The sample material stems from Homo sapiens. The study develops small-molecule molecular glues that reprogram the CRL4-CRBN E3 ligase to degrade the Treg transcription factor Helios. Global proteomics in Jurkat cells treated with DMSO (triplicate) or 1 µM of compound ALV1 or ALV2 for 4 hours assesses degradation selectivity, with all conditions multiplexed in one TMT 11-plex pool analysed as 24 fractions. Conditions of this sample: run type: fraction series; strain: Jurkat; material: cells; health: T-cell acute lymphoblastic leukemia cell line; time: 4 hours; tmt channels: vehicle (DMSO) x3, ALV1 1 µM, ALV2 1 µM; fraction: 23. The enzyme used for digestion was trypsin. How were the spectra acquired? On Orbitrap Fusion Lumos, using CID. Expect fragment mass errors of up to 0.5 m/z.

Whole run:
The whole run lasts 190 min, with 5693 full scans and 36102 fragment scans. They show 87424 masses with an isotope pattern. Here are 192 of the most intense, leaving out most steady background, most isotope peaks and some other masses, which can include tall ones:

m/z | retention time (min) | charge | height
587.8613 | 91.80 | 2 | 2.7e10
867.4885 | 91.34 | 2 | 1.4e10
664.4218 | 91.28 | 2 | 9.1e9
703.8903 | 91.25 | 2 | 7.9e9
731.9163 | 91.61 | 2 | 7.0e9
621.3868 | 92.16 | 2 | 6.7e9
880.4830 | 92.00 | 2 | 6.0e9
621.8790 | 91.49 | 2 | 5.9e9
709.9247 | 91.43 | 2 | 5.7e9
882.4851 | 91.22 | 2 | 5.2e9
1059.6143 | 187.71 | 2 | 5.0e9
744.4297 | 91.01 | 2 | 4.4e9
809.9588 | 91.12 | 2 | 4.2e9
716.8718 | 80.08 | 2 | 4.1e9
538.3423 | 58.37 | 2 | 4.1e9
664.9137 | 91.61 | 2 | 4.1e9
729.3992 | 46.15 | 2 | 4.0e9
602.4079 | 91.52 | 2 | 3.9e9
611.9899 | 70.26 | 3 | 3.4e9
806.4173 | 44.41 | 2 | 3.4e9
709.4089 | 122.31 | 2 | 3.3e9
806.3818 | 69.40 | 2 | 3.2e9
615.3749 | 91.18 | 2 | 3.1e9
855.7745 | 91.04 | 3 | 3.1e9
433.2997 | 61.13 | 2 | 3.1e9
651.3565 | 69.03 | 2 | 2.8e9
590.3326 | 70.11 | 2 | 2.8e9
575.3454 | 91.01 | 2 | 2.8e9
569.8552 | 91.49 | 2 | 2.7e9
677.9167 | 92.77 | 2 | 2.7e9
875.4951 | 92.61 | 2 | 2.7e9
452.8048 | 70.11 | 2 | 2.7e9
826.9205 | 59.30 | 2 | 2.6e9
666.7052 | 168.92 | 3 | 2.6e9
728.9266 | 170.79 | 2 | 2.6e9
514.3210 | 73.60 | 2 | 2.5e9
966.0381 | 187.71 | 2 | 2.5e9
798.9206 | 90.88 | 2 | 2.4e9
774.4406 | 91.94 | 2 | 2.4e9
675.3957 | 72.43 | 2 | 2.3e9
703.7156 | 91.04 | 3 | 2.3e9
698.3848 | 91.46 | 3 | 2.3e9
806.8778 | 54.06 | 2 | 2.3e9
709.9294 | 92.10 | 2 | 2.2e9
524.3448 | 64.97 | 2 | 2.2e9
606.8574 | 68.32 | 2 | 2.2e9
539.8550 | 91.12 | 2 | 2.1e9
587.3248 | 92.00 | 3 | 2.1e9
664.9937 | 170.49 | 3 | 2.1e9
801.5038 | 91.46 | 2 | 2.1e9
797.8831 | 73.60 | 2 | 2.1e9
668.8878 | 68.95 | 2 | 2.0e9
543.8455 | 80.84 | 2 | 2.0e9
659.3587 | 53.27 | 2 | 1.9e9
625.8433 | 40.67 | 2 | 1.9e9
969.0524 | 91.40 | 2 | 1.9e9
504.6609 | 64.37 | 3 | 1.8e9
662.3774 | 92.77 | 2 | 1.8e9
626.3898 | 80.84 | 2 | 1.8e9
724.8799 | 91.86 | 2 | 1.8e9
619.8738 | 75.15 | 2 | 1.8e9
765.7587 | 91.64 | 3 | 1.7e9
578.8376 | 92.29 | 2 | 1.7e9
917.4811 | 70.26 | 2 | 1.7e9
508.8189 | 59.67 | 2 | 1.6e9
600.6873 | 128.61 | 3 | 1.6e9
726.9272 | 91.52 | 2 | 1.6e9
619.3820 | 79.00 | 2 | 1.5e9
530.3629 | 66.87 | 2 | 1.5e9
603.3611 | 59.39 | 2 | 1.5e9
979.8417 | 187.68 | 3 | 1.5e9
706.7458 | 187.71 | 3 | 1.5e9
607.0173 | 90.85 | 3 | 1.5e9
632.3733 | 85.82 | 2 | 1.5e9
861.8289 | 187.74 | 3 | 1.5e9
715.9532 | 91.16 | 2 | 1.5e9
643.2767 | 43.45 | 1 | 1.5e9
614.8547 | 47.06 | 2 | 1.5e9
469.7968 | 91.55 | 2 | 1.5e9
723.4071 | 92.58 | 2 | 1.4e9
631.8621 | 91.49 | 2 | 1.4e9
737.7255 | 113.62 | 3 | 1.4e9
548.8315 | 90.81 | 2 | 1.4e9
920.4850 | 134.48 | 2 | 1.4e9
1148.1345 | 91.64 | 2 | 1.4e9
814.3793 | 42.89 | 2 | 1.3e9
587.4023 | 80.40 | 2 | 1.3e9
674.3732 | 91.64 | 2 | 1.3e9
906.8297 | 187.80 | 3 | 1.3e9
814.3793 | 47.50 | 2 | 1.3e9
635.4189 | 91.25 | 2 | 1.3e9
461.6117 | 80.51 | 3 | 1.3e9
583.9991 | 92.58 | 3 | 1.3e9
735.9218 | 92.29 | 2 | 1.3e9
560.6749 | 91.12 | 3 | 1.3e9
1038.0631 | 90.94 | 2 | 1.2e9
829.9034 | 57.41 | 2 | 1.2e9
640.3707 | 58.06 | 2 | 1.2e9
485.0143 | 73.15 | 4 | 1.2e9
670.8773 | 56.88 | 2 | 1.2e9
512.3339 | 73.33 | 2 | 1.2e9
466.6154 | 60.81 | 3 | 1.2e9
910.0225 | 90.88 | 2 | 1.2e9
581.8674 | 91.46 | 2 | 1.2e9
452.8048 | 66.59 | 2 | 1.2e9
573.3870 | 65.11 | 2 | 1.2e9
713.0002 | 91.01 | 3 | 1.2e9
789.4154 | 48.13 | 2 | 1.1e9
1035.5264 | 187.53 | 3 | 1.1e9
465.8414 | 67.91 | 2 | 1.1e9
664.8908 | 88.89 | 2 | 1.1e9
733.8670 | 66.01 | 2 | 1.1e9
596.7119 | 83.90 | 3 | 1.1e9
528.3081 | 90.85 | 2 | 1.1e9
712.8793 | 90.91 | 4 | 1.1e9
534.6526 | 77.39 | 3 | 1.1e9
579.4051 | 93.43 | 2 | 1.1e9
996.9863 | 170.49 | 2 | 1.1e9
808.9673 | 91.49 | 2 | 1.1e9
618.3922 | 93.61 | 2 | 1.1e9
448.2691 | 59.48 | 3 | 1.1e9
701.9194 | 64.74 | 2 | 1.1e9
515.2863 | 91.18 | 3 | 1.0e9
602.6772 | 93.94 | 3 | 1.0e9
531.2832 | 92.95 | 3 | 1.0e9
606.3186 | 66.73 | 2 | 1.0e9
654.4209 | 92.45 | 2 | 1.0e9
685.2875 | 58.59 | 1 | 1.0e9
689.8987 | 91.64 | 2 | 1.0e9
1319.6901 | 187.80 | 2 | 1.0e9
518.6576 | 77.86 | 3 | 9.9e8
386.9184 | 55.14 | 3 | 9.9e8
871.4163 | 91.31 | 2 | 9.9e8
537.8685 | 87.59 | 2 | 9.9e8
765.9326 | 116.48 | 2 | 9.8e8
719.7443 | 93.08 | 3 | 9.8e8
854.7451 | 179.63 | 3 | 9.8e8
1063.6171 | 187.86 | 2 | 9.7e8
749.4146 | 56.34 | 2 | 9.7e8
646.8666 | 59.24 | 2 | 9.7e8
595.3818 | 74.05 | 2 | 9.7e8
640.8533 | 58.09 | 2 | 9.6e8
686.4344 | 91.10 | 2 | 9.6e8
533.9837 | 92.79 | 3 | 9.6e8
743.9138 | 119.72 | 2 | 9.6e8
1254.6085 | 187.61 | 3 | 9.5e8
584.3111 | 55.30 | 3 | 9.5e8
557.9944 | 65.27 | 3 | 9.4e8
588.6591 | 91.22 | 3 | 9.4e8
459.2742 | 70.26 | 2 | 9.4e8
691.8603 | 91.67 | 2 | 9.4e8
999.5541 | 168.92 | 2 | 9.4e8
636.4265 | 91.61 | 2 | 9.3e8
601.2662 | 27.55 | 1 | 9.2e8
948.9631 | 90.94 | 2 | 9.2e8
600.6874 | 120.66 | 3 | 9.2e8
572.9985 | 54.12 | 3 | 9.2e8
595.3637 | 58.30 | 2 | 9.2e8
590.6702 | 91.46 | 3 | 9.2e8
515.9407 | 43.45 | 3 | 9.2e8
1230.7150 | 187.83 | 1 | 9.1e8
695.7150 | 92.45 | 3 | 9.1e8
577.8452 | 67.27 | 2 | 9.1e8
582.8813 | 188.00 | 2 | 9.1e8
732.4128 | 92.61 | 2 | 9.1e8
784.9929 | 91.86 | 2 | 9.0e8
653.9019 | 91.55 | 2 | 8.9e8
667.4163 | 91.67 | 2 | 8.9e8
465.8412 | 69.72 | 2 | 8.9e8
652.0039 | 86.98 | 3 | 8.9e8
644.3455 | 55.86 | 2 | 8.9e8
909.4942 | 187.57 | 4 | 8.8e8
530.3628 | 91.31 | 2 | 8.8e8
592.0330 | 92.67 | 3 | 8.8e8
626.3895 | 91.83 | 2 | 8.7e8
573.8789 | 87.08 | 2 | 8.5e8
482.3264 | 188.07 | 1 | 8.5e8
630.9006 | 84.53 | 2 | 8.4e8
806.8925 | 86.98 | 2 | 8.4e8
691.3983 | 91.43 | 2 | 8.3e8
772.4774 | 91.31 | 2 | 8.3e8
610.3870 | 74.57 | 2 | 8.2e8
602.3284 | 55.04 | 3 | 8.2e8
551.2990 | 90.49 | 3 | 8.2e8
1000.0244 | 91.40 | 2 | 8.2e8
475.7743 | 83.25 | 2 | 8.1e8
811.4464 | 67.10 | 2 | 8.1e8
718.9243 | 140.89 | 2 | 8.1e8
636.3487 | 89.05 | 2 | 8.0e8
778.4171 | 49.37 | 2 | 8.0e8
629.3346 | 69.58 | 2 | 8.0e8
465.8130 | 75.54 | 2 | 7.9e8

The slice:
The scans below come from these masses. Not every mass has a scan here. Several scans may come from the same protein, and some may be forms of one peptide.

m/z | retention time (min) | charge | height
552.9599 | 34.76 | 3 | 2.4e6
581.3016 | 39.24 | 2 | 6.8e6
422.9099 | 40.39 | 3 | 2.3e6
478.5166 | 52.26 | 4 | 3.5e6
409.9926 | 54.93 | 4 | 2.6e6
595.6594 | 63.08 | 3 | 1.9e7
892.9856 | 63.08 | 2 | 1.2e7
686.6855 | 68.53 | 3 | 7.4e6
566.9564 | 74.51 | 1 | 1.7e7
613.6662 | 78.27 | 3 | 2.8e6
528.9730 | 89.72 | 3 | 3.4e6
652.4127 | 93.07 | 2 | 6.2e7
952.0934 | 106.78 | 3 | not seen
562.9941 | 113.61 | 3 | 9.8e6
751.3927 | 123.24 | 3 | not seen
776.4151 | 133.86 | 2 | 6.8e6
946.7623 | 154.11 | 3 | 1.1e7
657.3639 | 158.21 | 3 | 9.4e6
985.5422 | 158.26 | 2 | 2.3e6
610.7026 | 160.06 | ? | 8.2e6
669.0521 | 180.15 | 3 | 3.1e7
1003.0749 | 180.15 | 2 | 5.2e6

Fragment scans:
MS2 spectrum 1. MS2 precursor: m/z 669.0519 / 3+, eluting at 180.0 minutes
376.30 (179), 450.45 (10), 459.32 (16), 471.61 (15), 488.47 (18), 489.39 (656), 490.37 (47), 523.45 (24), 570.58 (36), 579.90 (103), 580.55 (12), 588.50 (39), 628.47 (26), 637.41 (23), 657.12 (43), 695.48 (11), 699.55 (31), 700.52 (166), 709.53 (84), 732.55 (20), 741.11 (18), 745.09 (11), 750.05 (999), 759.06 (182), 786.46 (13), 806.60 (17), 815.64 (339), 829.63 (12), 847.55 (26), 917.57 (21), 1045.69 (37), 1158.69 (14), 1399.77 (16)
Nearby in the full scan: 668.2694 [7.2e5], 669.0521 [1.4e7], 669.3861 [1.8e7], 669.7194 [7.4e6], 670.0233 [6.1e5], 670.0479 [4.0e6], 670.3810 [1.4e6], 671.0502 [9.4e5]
Fragment matches: 376.30 [y1 +K(+229.16)]; 489.39 [y2 +L]; 588.50 [y3 +V]; 732.55 [y5 +GS]; 847.55 [y6 +N(+0.98)]; 699.55 [b4]; 917.57 [b6 +SM]; 1045.69 [b7 +Q]; 523.45 [b7²⁺]; 1158.69 [b8 +I]; 579.90 [b8²⁺]; 637.41 [b9²⁺ +N(+0.98)]; 759.06 [b12²⁺ +GSV]; 815.64 [b13²⁺ +L]; 628.47 [b9-H2O²⁺]; 657.12 [b10-H2O²⁺]; 700.52 [b11-H2O²⁺]; 750.05 [b12-H2O²⁺]; 709.53 [b11²⁺ or y11-H2O²⁺]; 490.37 [y2 iso1]
Peptide call: (+229.16)-NLIESMQIN(+0.98)GSVLK(+229.16) (0.99)
Source protein: Trifunctional purine biosynthetic protein adenosine-3 (GART, P22102)

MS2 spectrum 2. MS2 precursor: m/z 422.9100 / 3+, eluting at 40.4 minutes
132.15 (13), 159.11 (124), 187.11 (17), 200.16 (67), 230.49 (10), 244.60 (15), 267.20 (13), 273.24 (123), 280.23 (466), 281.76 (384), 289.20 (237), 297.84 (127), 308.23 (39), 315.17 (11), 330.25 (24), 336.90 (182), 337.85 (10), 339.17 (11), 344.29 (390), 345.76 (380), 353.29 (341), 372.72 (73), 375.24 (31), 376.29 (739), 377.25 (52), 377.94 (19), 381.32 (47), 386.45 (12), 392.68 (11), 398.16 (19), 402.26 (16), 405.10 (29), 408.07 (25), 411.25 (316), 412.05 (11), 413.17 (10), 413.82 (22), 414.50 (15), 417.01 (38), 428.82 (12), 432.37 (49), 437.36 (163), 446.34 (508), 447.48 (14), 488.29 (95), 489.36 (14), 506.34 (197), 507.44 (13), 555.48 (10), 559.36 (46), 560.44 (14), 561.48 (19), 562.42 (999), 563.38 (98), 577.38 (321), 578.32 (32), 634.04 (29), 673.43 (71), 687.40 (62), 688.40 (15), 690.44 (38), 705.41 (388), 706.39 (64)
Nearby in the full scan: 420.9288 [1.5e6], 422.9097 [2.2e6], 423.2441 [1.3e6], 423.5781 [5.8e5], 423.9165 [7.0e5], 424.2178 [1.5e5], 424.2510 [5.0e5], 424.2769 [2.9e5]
Fragment matches: 376.29 [y1 +K(+229.16)]; 562.42 [y2 +W]; 281.76 [y2²⁺]; 690.44 [y3 +Q]; 345.76 [y3²⁺]; 381.32 [y4²⁺ +A]; 308.23 [b3 +HGI]; 506.34 [b5 +PT]; 577.38 [b6 +A]; 289.20 [b6²⁺]; 705.41 [b7 +Q]; 353.29 [b7²⁺]; 446.34 [b8²⁺ +W]; 673.43 [y3-NH3]; 488.29 [b5-H2O]; 559.36 [b6-H2O]; 687.40 [b7-H2O]; 344.29 [b7-H2O²⁺]; 437.36 [b8-H2O²⁺]; 280.23 [a3]; 159.11 [Imm-W]; 377.25 [y1 iso1]; 489.36 [b5-H2O iso1]; 507.44 [b5 iso1]; 560.44 [b6-H2O iso1]; 563.38 [y2 iso1]; 578.32 [b6 iso1]; 688.40 [b7-H2O iso1]; 706.39 [b7 iso1]
Peptide call: HGIPTAQWK(+229.16) (0.99)
Source protein: Trifunctional purine biosynthetic protein adenosine-3 (GART, P22102)

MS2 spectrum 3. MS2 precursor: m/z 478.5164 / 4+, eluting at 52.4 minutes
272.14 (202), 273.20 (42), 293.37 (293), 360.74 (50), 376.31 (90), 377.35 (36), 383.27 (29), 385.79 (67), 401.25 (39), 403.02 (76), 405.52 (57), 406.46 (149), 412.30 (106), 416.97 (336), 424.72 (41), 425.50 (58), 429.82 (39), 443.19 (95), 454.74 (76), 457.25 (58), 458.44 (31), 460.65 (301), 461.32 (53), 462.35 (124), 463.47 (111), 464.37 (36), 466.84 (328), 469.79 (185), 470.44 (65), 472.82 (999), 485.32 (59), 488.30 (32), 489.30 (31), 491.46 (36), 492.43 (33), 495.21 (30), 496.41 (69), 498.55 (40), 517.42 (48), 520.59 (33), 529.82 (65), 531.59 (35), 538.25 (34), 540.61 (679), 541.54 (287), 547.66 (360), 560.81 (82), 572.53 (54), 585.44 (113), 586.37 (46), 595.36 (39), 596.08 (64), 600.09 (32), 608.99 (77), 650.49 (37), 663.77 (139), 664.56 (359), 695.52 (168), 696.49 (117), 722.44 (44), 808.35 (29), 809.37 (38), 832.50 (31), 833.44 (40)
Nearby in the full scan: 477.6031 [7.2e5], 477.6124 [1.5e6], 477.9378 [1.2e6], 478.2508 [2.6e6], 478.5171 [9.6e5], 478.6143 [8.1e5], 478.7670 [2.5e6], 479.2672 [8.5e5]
Fragment matches: 272.14 [y2 +PR]; 401.25 [y3 +E]; 488.30 [y4 +S]; 585.44 [y5 +P]; 293.37 [y5²⁺]; 722.44 [y6 +H]; 540.61 [y9²⁺ +PPY]; 406.46 [y10³⁺ +H]; 485.32 [b3 +(+229.16)-AAI]; 695.52 [b5 +PL]; 832.50 [b6 +H]; 416.97 [b6²⁺]; 663.77 [b10²⁺]; 547.66 [b13³⁺ +PSE]; 443.19 [y7²⁺ or b10³⁺]; 586.37 [y5 iso1]
Peptide call: (+229.16)-AAIPLHPPYHPSEPR (0.99)
Source protein: Centrosomal protein of 95 kDa (CEP95, Q96GE4)

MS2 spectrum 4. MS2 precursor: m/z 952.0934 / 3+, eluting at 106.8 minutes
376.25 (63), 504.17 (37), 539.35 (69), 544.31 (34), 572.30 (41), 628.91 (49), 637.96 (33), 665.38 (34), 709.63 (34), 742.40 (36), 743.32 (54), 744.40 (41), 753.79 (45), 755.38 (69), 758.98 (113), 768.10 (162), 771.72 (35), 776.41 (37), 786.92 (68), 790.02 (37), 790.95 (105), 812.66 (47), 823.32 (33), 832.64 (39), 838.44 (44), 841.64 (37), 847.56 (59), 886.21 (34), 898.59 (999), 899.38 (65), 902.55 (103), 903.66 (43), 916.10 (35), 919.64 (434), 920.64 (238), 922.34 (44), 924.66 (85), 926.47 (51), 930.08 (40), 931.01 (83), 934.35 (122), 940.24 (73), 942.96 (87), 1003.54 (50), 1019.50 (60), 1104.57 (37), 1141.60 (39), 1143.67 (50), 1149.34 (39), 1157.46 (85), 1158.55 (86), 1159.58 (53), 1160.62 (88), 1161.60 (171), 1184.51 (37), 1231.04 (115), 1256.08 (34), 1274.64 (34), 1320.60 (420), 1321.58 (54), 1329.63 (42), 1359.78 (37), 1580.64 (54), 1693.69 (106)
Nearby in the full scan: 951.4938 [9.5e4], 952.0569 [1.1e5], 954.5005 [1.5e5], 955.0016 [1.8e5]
Fragment matches: 376.25 [y1 +K(+229.16)]; 539.35 [y2 +Y]; 755.38 [y4 +DT]; 902.55 [y5 +M(+15.99)]; 1003.54 [y6 +T]; 1104.57 [y7 +T]; 1161.60 [y8 +G]; 1274.64 [y9 +L]; 637.96 [y9²⁺]; 768.10 [y11²⁺ +PY]; 1157.46 [b7]; 1320.60 [b8 +Y]; 1580.64 [b10 +PY]; 790.95 [b10²⁺]; 1693.69 [b11 +L]; 847.56 [b11²⁺]; 926.47 [b13²⁺ +GT]; 1158.55 [b17²⁺]; 1143.67 [y8-H2O]; 628.91 [y9-H2O²⁺]; 758.98 [y11-H2O²⁺]; 838.44 [b11-H2O²⁺]; 1231.04 [b18-H2O²⁺]; 903.66 [y5 iso1]; 1321.58 [b8 iso1]
Peptide call: (+229.16)-C(+57.02)FC(+57.02)EDTDYPYLGTTM(+15.99)DTYK(+229.16) (0.99)
Source protein: Transferrin receptor protein 1 (TFRC, P02786)

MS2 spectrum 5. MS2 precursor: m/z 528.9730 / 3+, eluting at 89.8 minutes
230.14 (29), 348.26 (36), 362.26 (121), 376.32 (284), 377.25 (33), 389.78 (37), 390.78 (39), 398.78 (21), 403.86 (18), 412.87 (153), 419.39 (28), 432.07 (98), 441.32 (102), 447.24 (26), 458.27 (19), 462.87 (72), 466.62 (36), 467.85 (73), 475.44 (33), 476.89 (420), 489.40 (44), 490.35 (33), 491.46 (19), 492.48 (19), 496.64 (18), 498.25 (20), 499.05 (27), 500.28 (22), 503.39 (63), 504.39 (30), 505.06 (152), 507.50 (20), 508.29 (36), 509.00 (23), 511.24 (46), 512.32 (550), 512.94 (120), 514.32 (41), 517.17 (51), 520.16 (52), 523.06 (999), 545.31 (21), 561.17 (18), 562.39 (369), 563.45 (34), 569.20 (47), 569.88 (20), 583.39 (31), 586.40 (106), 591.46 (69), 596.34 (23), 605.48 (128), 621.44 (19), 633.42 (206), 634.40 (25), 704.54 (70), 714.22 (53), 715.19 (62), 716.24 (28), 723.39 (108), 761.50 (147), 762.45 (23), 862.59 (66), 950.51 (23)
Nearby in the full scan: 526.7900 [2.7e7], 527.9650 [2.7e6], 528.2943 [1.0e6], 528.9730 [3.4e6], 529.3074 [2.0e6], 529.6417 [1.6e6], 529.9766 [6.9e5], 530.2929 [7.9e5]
Fragment matches: 376.32 [y1 +K(+229.16)]; 562.39 [y2 +W]; 633.42 [y3 +A]; 704.54 [y4 +A]; 761.50 [y5 +G]; 862.59 [y6 +T]; 432.07 [y6²⁺]; 586.40 [b3 +(+229.16)-WGI]; 723.39 [b4 +H]; 362.26 [b4²⁺]; 412.87 [b5²⁺ +T]; 441.32 [b6²⁺ +G]; 476.89 [b7²⁺ +A]; 512.32 [b8²⁺ +A]; 605.48 [b9²⁺ +W]; 523.06 [parent-H2O³⁺]; 377.25 [y1 iso1]; 563.45 [y2 iso1]; 634.40 [y3 iso1]; 762.45 [y5 iso1]
Peptide call: (+229.16)-WGIHTGAAWK(+229.16) (0.99)
Source protein: B9 domain-containing protein 2 (B9D2, Q9BPU9)

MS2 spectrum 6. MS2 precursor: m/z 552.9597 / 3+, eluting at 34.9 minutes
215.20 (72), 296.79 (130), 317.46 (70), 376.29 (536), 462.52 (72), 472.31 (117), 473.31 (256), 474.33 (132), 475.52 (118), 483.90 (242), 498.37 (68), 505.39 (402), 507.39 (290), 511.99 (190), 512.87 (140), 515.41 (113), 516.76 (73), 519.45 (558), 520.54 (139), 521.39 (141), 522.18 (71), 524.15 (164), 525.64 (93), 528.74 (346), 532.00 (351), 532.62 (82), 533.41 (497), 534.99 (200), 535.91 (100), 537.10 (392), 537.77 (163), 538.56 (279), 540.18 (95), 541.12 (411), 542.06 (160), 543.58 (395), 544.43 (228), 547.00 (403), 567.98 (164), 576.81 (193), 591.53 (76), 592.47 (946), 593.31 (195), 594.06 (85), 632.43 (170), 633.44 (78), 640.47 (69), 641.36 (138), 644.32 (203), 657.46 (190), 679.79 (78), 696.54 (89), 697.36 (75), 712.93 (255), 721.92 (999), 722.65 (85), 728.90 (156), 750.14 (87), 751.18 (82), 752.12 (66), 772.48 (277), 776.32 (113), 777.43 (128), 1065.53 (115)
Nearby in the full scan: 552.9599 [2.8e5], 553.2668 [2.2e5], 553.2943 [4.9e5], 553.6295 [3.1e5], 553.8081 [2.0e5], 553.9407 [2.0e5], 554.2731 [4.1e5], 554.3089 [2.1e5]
Fragment matches: 376.29 [y1 +K(+229.16)]; 505.39 [y2 +E]; 592.47 [y3 +S]; 296.79 [y3²⁺]; 528.74 [y7²⁺]; 657.46 [y9²⁺ +QE]; 721.92 [y10²⁺ +E]; 772.48 [y11²⁺ +T]; 215.20 [b2 +LT]; 483.90 [b8²⁺]; 1065.53 [b9 +V]; 533.41 [b9²⁺]; 576.81 [b10²⁺ +S]; 641.36 [b11²⁺ +E]; 567.98 [b10-H2O²⁺]; 632.43 [b11-H2O²⁺]; 472.31 [b4 or y6²⁺]; 547.00 [parent-H2O³⁺]
Peptide call: LTEQELHDVSEK(+229.16) (0.99)
Source protein: Centrosomal protein of 95 kDa (CEP95, Q96GE4)

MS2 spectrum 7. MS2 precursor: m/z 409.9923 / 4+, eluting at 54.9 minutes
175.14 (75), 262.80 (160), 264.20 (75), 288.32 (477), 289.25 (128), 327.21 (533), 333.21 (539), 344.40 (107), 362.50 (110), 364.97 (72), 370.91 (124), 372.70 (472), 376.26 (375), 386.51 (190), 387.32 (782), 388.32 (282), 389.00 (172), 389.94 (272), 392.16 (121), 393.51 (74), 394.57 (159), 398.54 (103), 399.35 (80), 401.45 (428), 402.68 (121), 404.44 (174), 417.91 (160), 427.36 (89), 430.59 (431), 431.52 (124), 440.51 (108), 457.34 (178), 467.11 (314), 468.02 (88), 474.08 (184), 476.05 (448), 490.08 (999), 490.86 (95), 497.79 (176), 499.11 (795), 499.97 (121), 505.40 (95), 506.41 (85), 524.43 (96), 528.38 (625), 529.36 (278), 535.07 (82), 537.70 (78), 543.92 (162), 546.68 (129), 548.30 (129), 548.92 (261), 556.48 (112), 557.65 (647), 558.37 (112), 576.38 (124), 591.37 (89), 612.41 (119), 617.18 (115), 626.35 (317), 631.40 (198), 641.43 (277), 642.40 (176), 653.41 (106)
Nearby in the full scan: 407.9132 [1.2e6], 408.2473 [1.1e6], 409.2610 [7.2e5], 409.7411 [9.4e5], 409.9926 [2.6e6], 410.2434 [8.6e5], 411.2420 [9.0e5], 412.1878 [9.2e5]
Fragment matches: 175.14 [y1 +R]; 288.32 [y2 +L]; 387.32 [y3 +V]; 524.43 [y4 +H]; 430.59 [y7²⁺ +TAY]; 499.11 [y8²⁺ +H]; 333.21 [y8³⁺]; 457.34 [b2 +(+229.16)-VQ]; 528.38 [b3 +A]; 641.43 [b4 +L]; 389.94 [b5²⁺ +H]; 440.51 [b6²⁺ +T]; 476.05 [b7²⁺ +A]; 557.65 [b8²⁺ +Y]; 388.32 [y3 iso1]; 529.36 [b3 iso1]
Peptide call: (+229.16)-VQALHTAYHVLR (0.99)
Source protein: DENN domain-containing protein 4B (DENND4B, O75064)

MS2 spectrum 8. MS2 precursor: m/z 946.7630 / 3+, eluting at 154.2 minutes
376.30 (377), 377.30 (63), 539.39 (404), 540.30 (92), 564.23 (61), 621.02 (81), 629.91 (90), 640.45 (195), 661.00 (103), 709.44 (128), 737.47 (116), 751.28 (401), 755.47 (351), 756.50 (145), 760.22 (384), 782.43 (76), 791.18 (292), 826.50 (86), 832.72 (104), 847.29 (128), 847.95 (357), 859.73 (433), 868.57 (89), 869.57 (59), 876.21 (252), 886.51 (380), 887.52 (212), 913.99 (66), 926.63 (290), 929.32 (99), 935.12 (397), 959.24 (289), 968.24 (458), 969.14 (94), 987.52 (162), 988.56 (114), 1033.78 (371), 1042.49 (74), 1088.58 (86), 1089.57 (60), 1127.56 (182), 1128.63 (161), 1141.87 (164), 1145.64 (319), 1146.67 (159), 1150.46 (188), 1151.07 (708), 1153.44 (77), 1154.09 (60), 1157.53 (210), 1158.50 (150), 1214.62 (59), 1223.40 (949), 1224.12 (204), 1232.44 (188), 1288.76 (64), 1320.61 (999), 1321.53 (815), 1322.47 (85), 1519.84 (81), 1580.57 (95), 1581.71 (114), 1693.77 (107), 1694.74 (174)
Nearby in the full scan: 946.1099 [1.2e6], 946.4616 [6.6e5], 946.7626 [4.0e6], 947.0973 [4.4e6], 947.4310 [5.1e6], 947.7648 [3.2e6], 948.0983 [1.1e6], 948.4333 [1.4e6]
Against scan 4, the neutral mass is about 15.99 Da lighter. Shared peaks include that scan's b10, b10²⁺, b11, b11²⁺, b13²⁺, y1, y2 and y4. Shifted by that mass, divided by the ion's charge: that scan's b17²⁺ to 1150.46, y5 to 886.51, y6 to 987.52, y7 to 1088.58, y8 to 1145.64.
Fragment matches: 376.30 [y1 +K(+229.16)]; 539.39 [y2 +Y]; 640.45 [y3 +T]; 755.47 [y4 +D]; 886.51 [y5 +M]; 987.52 [y6 +T]; 1088.58 [y7 +T]; 1145.64 [y8 +G]; 629.91 [y9²⁺ +L]; 760.22 [y11²⁺ +PY]; 826.50 [b4]; 1042.49 [b6 +DT]; 1157.53 [b7 +D]; 1320.61 [b8 +Y]; 661.00 [b8²⁺]; 709.44 [b9²⁺ +P]; 1580.57 [b10 +Y]; 791.18 [b10²⁺]; 1693.77 [b11 +L]; 847.29 [b11²⁺]; 876.21 [b12²⁺ +G]; 926.63 [b13²⁺ +T]; 1150.46 [b17²⁺]; 1232.44 [b18²⁺ +Y]; 737.47 [y4-H2O]; 868.57 [y5-H2O]; 1127.56 [y8-H2O]; 621.02 [y9-H2O²⁺]; 968.24 [b14-H2O²⁺]; 1033.78 [b15-H2O²⁺]; 1223.40 [b18-H2O²⁺]; 377.30 [y1 iso1]; 540.30 [y2 iso1]; 756.50 [y4 iso1]; 887.52 [y5 iso1]; 988.56 [y6 iso1]; 1089.57 [y7 iso1]; 1146.67 [y8 iso1]; 1158.50 [b7 iso1]; 1321.53 [b8 iso1]; 1581.71 [b10 iso1]
Peptide call: (+229.16)-C(+57.02)FC(+57.02)EDTDYPYLGTTMDTYK(+229.16) (0.99)
Source protein: Transferrin receptor protein 1 (TFRC, P02786)

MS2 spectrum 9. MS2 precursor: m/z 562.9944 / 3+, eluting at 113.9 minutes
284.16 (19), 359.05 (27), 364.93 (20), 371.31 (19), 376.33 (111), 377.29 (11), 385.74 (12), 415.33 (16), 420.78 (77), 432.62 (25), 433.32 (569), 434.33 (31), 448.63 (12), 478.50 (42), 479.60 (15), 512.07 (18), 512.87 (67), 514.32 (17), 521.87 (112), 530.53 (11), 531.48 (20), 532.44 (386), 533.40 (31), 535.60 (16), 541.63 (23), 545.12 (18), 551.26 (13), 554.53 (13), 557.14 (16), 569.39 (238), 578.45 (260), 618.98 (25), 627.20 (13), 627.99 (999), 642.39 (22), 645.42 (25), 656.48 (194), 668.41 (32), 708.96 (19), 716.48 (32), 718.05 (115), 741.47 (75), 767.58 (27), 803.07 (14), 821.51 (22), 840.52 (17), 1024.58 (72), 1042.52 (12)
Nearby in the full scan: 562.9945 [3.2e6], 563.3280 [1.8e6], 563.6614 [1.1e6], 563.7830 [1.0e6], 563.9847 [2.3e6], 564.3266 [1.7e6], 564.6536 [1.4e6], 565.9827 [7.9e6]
Fragment matches: 376.33 [y1 +K(+229.16)]; 433.32 [y2 +G]; 532.44 [y3 +V]; 645.42 [y4 +L]; 642.39 [b4]; 741.47 [b5 +V]; 840.52 [b6 +V]; 420.78 [b6²⁺]; 478.50 [b7²⁺ +D]; 1042.52 [b8 +S]; 521.87 [b8²⁺]; 578.45 [b9²⁺ +L]; 627.99 [b10²⁺ +V]; 1024.58 [b8-H2O]; 512.87 [b8-H2O²⁺]; 569.39 [b9-H2O²⁺]; 618.98 [b10-H2O²⁺]; 377.29 [y1 iso1]; 434.33 [y2 iso1]; 533.40 [y3 iso1]
Peptide call: (+229.16)-EPGEVVDSLVGK(+229.16) (0.99)
Source protein: Spindlin-1 (SPIN1, Q9Y657) (or a close relative)

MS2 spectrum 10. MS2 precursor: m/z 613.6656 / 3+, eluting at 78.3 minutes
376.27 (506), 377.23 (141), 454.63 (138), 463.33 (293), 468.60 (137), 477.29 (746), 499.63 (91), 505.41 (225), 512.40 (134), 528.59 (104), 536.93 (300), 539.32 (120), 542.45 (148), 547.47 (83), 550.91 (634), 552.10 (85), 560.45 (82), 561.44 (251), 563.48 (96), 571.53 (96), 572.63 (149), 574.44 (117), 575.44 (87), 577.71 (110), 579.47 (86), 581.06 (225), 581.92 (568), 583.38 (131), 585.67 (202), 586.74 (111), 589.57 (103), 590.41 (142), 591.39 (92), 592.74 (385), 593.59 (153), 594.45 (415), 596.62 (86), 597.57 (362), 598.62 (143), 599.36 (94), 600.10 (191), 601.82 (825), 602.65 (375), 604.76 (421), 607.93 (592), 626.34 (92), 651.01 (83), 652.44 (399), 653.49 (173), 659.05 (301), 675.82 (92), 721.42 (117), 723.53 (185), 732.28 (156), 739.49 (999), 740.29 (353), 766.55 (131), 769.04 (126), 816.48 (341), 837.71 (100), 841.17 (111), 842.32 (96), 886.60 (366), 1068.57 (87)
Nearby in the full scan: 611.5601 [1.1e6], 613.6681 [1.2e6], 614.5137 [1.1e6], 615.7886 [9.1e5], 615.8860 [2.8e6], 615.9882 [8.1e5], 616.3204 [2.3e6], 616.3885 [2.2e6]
Fragment matches: 376.27 [y1 +K(+229.16)]; 505.41 [y2 +E]; 652.44 [y3 +F]; 739.49 [y4 +S]; 886.60 [y5 +F]; 512.40 [y6²⁺ +H]; 816.48 [b6]; 477.29 [b7²⁺ +H]; 550.91 [b8²⁺ +F]; 594.45 [b9²⁺ +S]; 583.38 [b4-H2O]; 659.05 [b10-H2O²⁺]; 723.53 [b11-H2O²⁺]; 607.93 [parent-H2O³⁺]; 377.23 [y1 iso1]; 653.49 [y3 iso1]
Peptide call: (+229.16)-NGSLTNHFSFEK(+229.16) (0.99)
Source protein: Trifunctional purine biosynthetic protein adenosine-3 (GART, P22102)

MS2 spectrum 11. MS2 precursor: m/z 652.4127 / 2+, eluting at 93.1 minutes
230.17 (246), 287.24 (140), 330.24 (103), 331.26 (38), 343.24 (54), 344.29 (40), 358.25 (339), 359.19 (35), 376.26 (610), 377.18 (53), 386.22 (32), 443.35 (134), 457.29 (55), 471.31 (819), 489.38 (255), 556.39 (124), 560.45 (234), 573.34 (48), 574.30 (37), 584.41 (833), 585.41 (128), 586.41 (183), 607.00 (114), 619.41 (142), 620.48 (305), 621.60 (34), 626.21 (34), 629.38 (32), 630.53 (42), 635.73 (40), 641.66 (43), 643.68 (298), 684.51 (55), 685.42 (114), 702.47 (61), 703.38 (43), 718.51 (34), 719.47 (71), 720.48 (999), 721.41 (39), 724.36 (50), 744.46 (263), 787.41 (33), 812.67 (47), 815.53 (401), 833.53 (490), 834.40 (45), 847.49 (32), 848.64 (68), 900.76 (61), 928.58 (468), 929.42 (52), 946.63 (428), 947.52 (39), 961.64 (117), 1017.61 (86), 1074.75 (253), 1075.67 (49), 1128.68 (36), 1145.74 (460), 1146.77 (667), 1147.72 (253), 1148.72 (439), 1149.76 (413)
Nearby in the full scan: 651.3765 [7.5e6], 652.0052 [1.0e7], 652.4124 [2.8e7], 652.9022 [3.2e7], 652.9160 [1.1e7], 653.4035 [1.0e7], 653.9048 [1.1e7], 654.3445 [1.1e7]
Fragment matches: 376.26 [y1 +K(+229.16)]; 489.38 [y2 +L]; 560.45 [y3 +A]; 720.48 [y4 +C(+57.02)]; 833.53 [y5 +I]; 946.63 [y6 +L]; 1017.61 [y7 +A]; 287.24 [b1 +(+229.16)-G]; 358.25 [b2 +A]; 471.31 [b3 +L]; 584.41 [b4 +I]; 744.46 [b5 +C(+57.02)]; 815.53 [b6 +A]; 928.58 [b7 +L]; 702.47 [y4-H2O]; 330.24 [a2]; 443.35 [a3]; 556.39 [a4]; 643.68 [parent-H2O²⁺]; 377.18 [y1 iso1]; 585.41 [b4 iso1]; 721.41 [y4 iso1]; 834.40 [y5 iso1]; 929.42 [b7 iso1]; 947.52 [y6 iso1]
Peptide call: (+229.16)-GALIC(+57.02)ALK(+229.16) (0.99)
Source protein: S-formylglutathione hydrolase (ESD, P10768)

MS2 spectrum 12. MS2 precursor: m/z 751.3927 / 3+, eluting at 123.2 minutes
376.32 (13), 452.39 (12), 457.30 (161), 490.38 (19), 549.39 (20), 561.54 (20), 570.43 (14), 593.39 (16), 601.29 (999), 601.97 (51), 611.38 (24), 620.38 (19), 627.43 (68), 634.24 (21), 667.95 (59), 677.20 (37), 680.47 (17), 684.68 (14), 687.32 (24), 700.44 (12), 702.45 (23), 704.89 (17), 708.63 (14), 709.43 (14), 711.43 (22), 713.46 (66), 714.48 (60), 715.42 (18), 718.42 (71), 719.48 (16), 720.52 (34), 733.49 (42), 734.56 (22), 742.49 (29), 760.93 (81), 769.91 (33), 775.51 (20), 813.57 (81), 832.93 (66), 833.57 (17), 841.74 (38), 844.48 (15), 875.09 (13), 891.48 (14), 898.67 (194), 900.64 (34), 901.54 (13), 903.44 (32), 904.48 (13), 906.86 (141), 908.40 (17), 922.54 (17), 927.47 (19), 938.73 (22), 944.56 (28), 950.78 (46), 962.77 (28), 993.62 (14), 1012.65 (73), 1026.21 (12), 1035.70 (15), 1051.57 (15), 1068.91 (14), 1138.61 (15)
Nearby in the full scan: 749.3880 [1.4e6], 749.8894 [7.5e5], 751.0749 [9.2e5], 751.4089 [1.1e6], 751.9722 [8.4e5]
Fragment matches: 457.30 [y4]; 627.43 [y6 +GI]; 813.57 [y8 +VS]; 900.64 [y9 +S]; 720.52 [b11²⁺]; 769.91 [b12²⁺ +V]; 898.67 [b15²⁺ +SGI]; 775.51 [b5-H2O]; 611.38 [b9-H2O²⁺]; 667.95 [b10-H2O²⁺]; 711.43 [b11-H2O²⁺]; 760.93 [b12-H2O²⁺]; 901.54 [y9 iso1]
Peptide call: (+229.16)-TSFVEDTETLSVSGIPNAR (0.90)
Source protein: Centrosomal protein of 95 kDa (CEP95, Q96GE4)

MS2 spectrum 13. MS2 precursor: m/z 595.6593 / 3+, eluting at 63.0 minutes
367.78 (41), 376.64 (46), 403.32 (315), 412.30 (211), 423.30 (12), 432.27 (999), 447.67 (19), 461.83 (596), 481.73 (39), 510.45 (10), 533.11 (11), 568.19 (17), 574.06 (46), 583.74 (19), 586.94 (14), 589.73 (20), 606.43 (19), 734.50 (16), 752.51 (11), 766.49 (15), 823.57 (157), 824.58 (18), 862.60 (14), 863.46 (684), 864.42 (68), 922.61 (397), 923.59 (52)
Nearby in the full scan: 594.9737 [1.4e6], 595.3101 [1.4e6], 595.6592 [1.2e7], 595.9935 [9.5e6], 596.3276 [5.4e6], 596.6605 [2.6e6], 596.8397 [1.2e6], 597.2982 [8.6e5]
Fragment matches: 863.46 [y5]; 432.27 [y5²⁺]; 481.73 [y6²⁺ +V]; 752.51 [b6]; 823.57 [b7 +A]; 412.30 [b7²⁺]; 922.61 [b8 +V]; 461.83 [b8²⁺]; 367.78 [b6-H2O²⁺]; 403.32 [b7-H2O²⁺]; 589.73 [parent-H2O³⁺]; 824.58 [b7 iso1]; 864.42 [y5 iso1]; 923.59 [b8 iso1]
Peptide call: (+229.16)-PAGPVTAVPC(+57.02)DDK(+229.16) (0.99)
Source protein: Tudor domain-containing protein 3 (TDRD3, Q9H7E2)

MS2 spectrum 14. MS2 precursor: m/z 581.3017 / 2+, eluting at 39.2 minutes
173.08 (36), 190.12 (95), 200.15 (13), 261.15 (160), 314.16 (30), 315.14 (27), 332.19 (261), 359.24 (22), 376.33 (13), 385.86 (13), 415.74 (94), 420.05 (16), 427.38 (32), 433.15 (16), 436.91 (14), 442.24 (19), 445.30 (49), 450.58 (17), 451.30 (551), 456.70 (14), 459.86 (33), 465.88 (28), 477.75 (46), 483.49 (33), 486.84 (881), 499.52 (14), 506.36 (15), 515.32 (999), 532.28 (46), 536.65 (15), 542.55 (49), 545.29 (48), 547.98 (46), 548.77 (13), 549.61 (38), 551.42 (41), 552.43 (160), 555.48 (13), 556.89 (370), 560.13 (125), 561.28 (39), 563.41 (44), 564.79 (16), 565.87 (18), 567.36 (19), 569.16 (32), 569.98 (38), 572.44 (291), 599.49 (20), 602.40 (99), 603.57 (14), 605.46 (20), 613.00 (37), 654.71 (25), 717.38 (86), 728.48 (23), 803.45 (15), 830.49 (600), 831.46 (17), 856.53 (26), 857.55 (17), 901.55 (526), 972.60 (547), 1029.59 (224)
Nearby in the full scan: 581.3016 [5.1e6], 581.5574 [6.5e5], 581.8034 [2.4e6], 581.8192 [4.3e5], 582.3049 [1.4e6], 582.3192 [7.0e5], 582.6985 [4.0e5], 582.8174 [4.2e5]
Fragment matches: 190.12 [y2 +GN]; 261.15 [y3 +A]; 332.19 [y4 +A]; 445.30 [y5 +I]; 560.13 [y6 +D]; 359.24 [b1 +(+229.16)-E]; 602.40 [b4 +SGV]; 717.38 [b5 +D]; 830.49 [b6 +I]; 901.55 [b7 +A]; 972.60 [b8 +A]; 1029.59 [b9 +G]; 173.08 [y2-NH3]; 314.16 [y4-H2O]; 572.44 [parent-H2O²⁺]; 561.28 [y6 iso1]; 603.57 [b4 iso1]; 831.46 [b6 iso1]
Peptide call: (+229.16)-ESGVDIAAGN (0.99)
Source protein: Trifunctional purine biosynthetic protein adenosine-3 (GART, P22102)

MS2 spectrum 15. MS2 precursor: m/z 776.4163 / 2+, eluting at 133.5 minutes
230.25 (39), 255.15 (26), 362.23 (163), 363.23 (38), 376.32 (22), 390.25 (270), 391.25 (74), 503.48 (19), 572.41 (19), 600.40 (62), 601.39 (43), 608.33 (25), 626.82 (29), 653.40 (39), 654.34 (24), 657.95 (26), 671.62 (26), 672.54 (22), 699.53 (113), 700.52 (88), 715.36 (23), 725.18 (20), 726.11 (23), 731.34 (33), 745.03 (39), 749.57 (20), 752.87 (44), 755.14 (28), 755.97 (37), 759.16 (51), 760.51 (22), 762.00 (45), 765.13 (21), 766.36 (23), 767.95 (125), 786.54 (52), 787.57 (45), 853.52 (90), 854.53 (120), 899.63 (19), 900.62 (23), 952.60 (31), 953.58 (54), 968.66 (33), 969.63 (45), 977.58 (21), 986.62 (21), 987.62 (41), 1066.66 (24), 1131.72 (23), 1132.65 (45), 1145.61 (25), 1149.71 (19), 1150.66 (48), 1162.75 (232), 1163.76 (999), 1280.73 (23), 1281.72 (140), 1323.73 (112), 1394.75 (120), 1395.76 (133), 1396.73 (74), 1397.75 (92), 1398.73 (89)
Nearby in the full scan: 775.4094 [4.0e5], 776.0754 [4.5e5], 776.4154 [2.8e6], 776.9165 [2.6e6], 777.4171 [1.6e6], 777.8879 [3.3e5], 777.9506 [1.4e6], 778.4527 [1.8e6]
Fragment matches: 653.40 [y5]; 853.52 [y7 +SL]; 952.60 [y8 +V]; 1162.75 [y10 +PL]; 390.25 [b1 +(+229.16)-C(+57.02)]; 600.40 [b3 +PL]; 699.53 [b4 +V]; 786.54 [b5 +S]; 899.63 [b6 +L]; 986.62 [b7 +S]; 1149.71 [b8 +Y]; 1280.73 [b9 +M]; 255.15 [y2-NH3]; 1145.61 [y10-NH3]; 968.66 [b7-H2O]; 1131.72 [b8-H2O]; 362.23 [a1]; 572.41 [a3]; 671.62 [a4]; 391.25 [b1 iso1]
Peptide call: (+229.16)-C(+57.02)PLVSLSYMPR (0.99)
Source protein: E3 ubiquitin-protein ligase RFWD3 (RFWD3, Q6PCD5)

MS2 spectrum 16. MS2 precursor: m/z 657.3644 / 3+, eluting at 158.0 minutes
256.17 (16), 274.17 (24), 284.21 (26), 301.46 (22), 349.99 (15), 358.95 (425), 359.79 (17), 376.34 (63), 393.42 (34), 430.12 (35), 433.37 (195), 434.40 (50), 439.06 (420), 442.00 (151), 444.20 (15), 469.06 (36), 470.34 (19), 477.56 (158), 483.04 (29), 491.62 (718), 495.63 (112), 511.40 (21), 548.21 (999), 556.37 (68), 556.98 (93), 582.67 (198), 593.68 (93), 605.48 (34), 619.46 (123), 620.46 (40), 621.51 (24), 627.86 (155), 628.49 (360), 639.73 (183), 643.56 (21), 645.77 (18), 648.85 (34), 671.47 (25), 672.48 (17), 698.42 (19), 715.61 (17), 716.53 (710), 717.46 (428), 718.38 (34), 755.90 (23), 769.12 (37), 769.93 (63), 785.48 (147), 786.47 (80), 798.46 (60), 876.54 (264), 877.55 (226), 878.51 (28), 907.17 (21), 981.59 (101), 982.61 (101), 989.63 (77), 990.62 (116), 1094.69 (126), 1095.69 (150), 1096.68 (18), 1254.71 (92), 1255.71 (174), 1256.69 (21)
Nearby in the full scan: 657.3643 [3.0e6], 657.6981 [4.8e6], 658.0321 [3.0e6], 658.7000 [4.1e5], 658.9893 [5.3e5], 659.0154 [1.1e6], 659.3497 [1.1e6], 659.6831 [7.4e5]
Fragment matches: 376.34 [y1 +K(+229.16)]; 433.37 [y2 +G]; 619.46 [y3 +W]; 716.53 [y4 +P]; 358.95 [y4²⁺]; 876.54 [y5 +C(+57.02)]; 439.06 [y5²⁺]; 989.63 [y6 +L]; 495.63 [y6²⁺]; 593.68 [y8²⁺ +PV]; 511.40 [b3 +(+229.16)-API]; 671.47 [b4 +C(+57.02)]; 785.48 [b5 +N]; 442.00 [b6²⁺ +P]; 981.59 [b7 +V]; 491.62 [b7²⁺]; 1094.69 [b8 +L]; 548.21 [b8²⁺]; 1254.71 [b9 +C(+57.02)]; 627.86 [b9²⁺]; 434.40 [y2 iso1]; 620.46 [y3 iso1]; 717.46 [y4 iso1]; 786.47 [b5 iso1]
Peptide call: (+229.16)-APIC(+57.02)NPVLC(+57.02)PWGK(+229.16) (0.99)
Source protein: S-formylglutathione hydrolase (ESD, P10768)

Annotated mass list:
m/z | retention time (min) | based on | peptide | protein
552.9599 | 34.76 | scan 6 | LTEQELHDVSEK(+229.16) | CEP95
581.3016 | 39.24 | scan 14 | (+229.16)-ESGVDIAAGN | GART
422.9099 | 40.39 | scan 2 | HGIPTAQWK(+229.16) | GART
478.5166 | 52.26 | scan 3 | (+229.16)-AAIPLHPPYHPSEPR | CEP95
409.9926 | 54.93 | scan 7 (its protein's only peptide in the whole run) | (+229.16)-VQALHTAYHVLR | DENND4B (rests on one peptide)
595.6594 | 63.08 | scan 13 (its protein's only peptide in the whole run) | (+229.16)-PAGPVTAVPC(+57.02)DDK(+229.16) | TDRD3 (rests on one peptide)
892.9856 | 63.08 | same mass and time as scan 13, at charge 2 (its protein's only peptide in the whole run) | (+229.16)-PAGPVTAVPC(+57.02)DDK(+229.16) | TDRD3 (rests on one peptide)
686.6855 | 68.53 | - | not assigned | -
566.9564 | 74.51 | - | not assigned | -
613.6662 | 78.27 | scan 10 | (+229.16)-NGSLTNHFSFEK(+229.16) | GART
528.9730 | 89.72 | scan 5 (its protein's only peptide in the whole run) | (+229.16)-WGIHTGAAWK(+229.16) | B9D2 (rests on one peptide)
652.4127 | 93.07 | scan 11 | (+229.16)-GALIC(+57.02)ALK(+229.16) | ESD
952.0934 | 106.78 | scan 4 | (+229.16)-C(+57.02)FC(+57.02)EDTDYPYLGTTM(+15.99)DTYK(+229.16) | TFRC
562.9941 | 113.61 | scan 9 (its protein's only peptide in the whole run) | (+229.16)-EPGEVVDSLVGK(+229.16) | SPIN1 (or a close relative) (rests on one peptide)
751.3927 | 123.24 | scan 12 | (+229.16)-TSFVEDTETLSVSGIPNAR | CEP95
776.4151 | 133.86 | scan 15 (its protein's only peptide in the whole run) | (+229.16)-C(+57.02)PLVSLSYMPR | RFWD3 (rests on one peptide)
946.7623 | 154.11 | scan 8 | (+229.16)-C(+57.02)FC(+57.02)EDTDYPYLGTTMDTYK(+229.16) | TFRC
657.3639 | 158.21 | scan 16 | (+229.16)-APIC(+57.02)NPVLC(+57.02)PWGK(+229.16) | ESD
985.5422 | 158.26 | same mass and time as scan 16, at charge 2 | (+229.16)-APIC(+57.02)NPVLC(+57.02)PWGK(+229.16) | ESD
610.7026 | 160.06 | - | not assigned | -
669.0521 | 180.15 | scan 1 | (+229.16)-NLIESMQIN(+0.98)GSVLK(+229.16) | GART
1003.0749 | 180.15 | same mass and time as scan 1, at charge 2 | (+229.16)-NLIESMQIN(+0.98)GSVLK(+229.16) | GART

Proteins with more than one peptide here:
- Scans 1, 2, 10 and 14: 4 peptides of Trifunctional purine biosynthetic protein adenosine-3 (GART, P22102). These scans cover residues 117-125, 439-448 and 780-805 of its 1010 residues.
- Scans 3, 6 and 12: 3 peptides of Centrosomal protein of 95 kDa (CEP95, Q96GE4). These scans cover residues 233-251, 259-273 and 363-374 of its 821 residues.
- Scans 11 and 16: 2 peptides of S-formylglutathione hydrolase (ESD, P10768). These scans cover residues 154-161 and 173-185 of its 282 residues.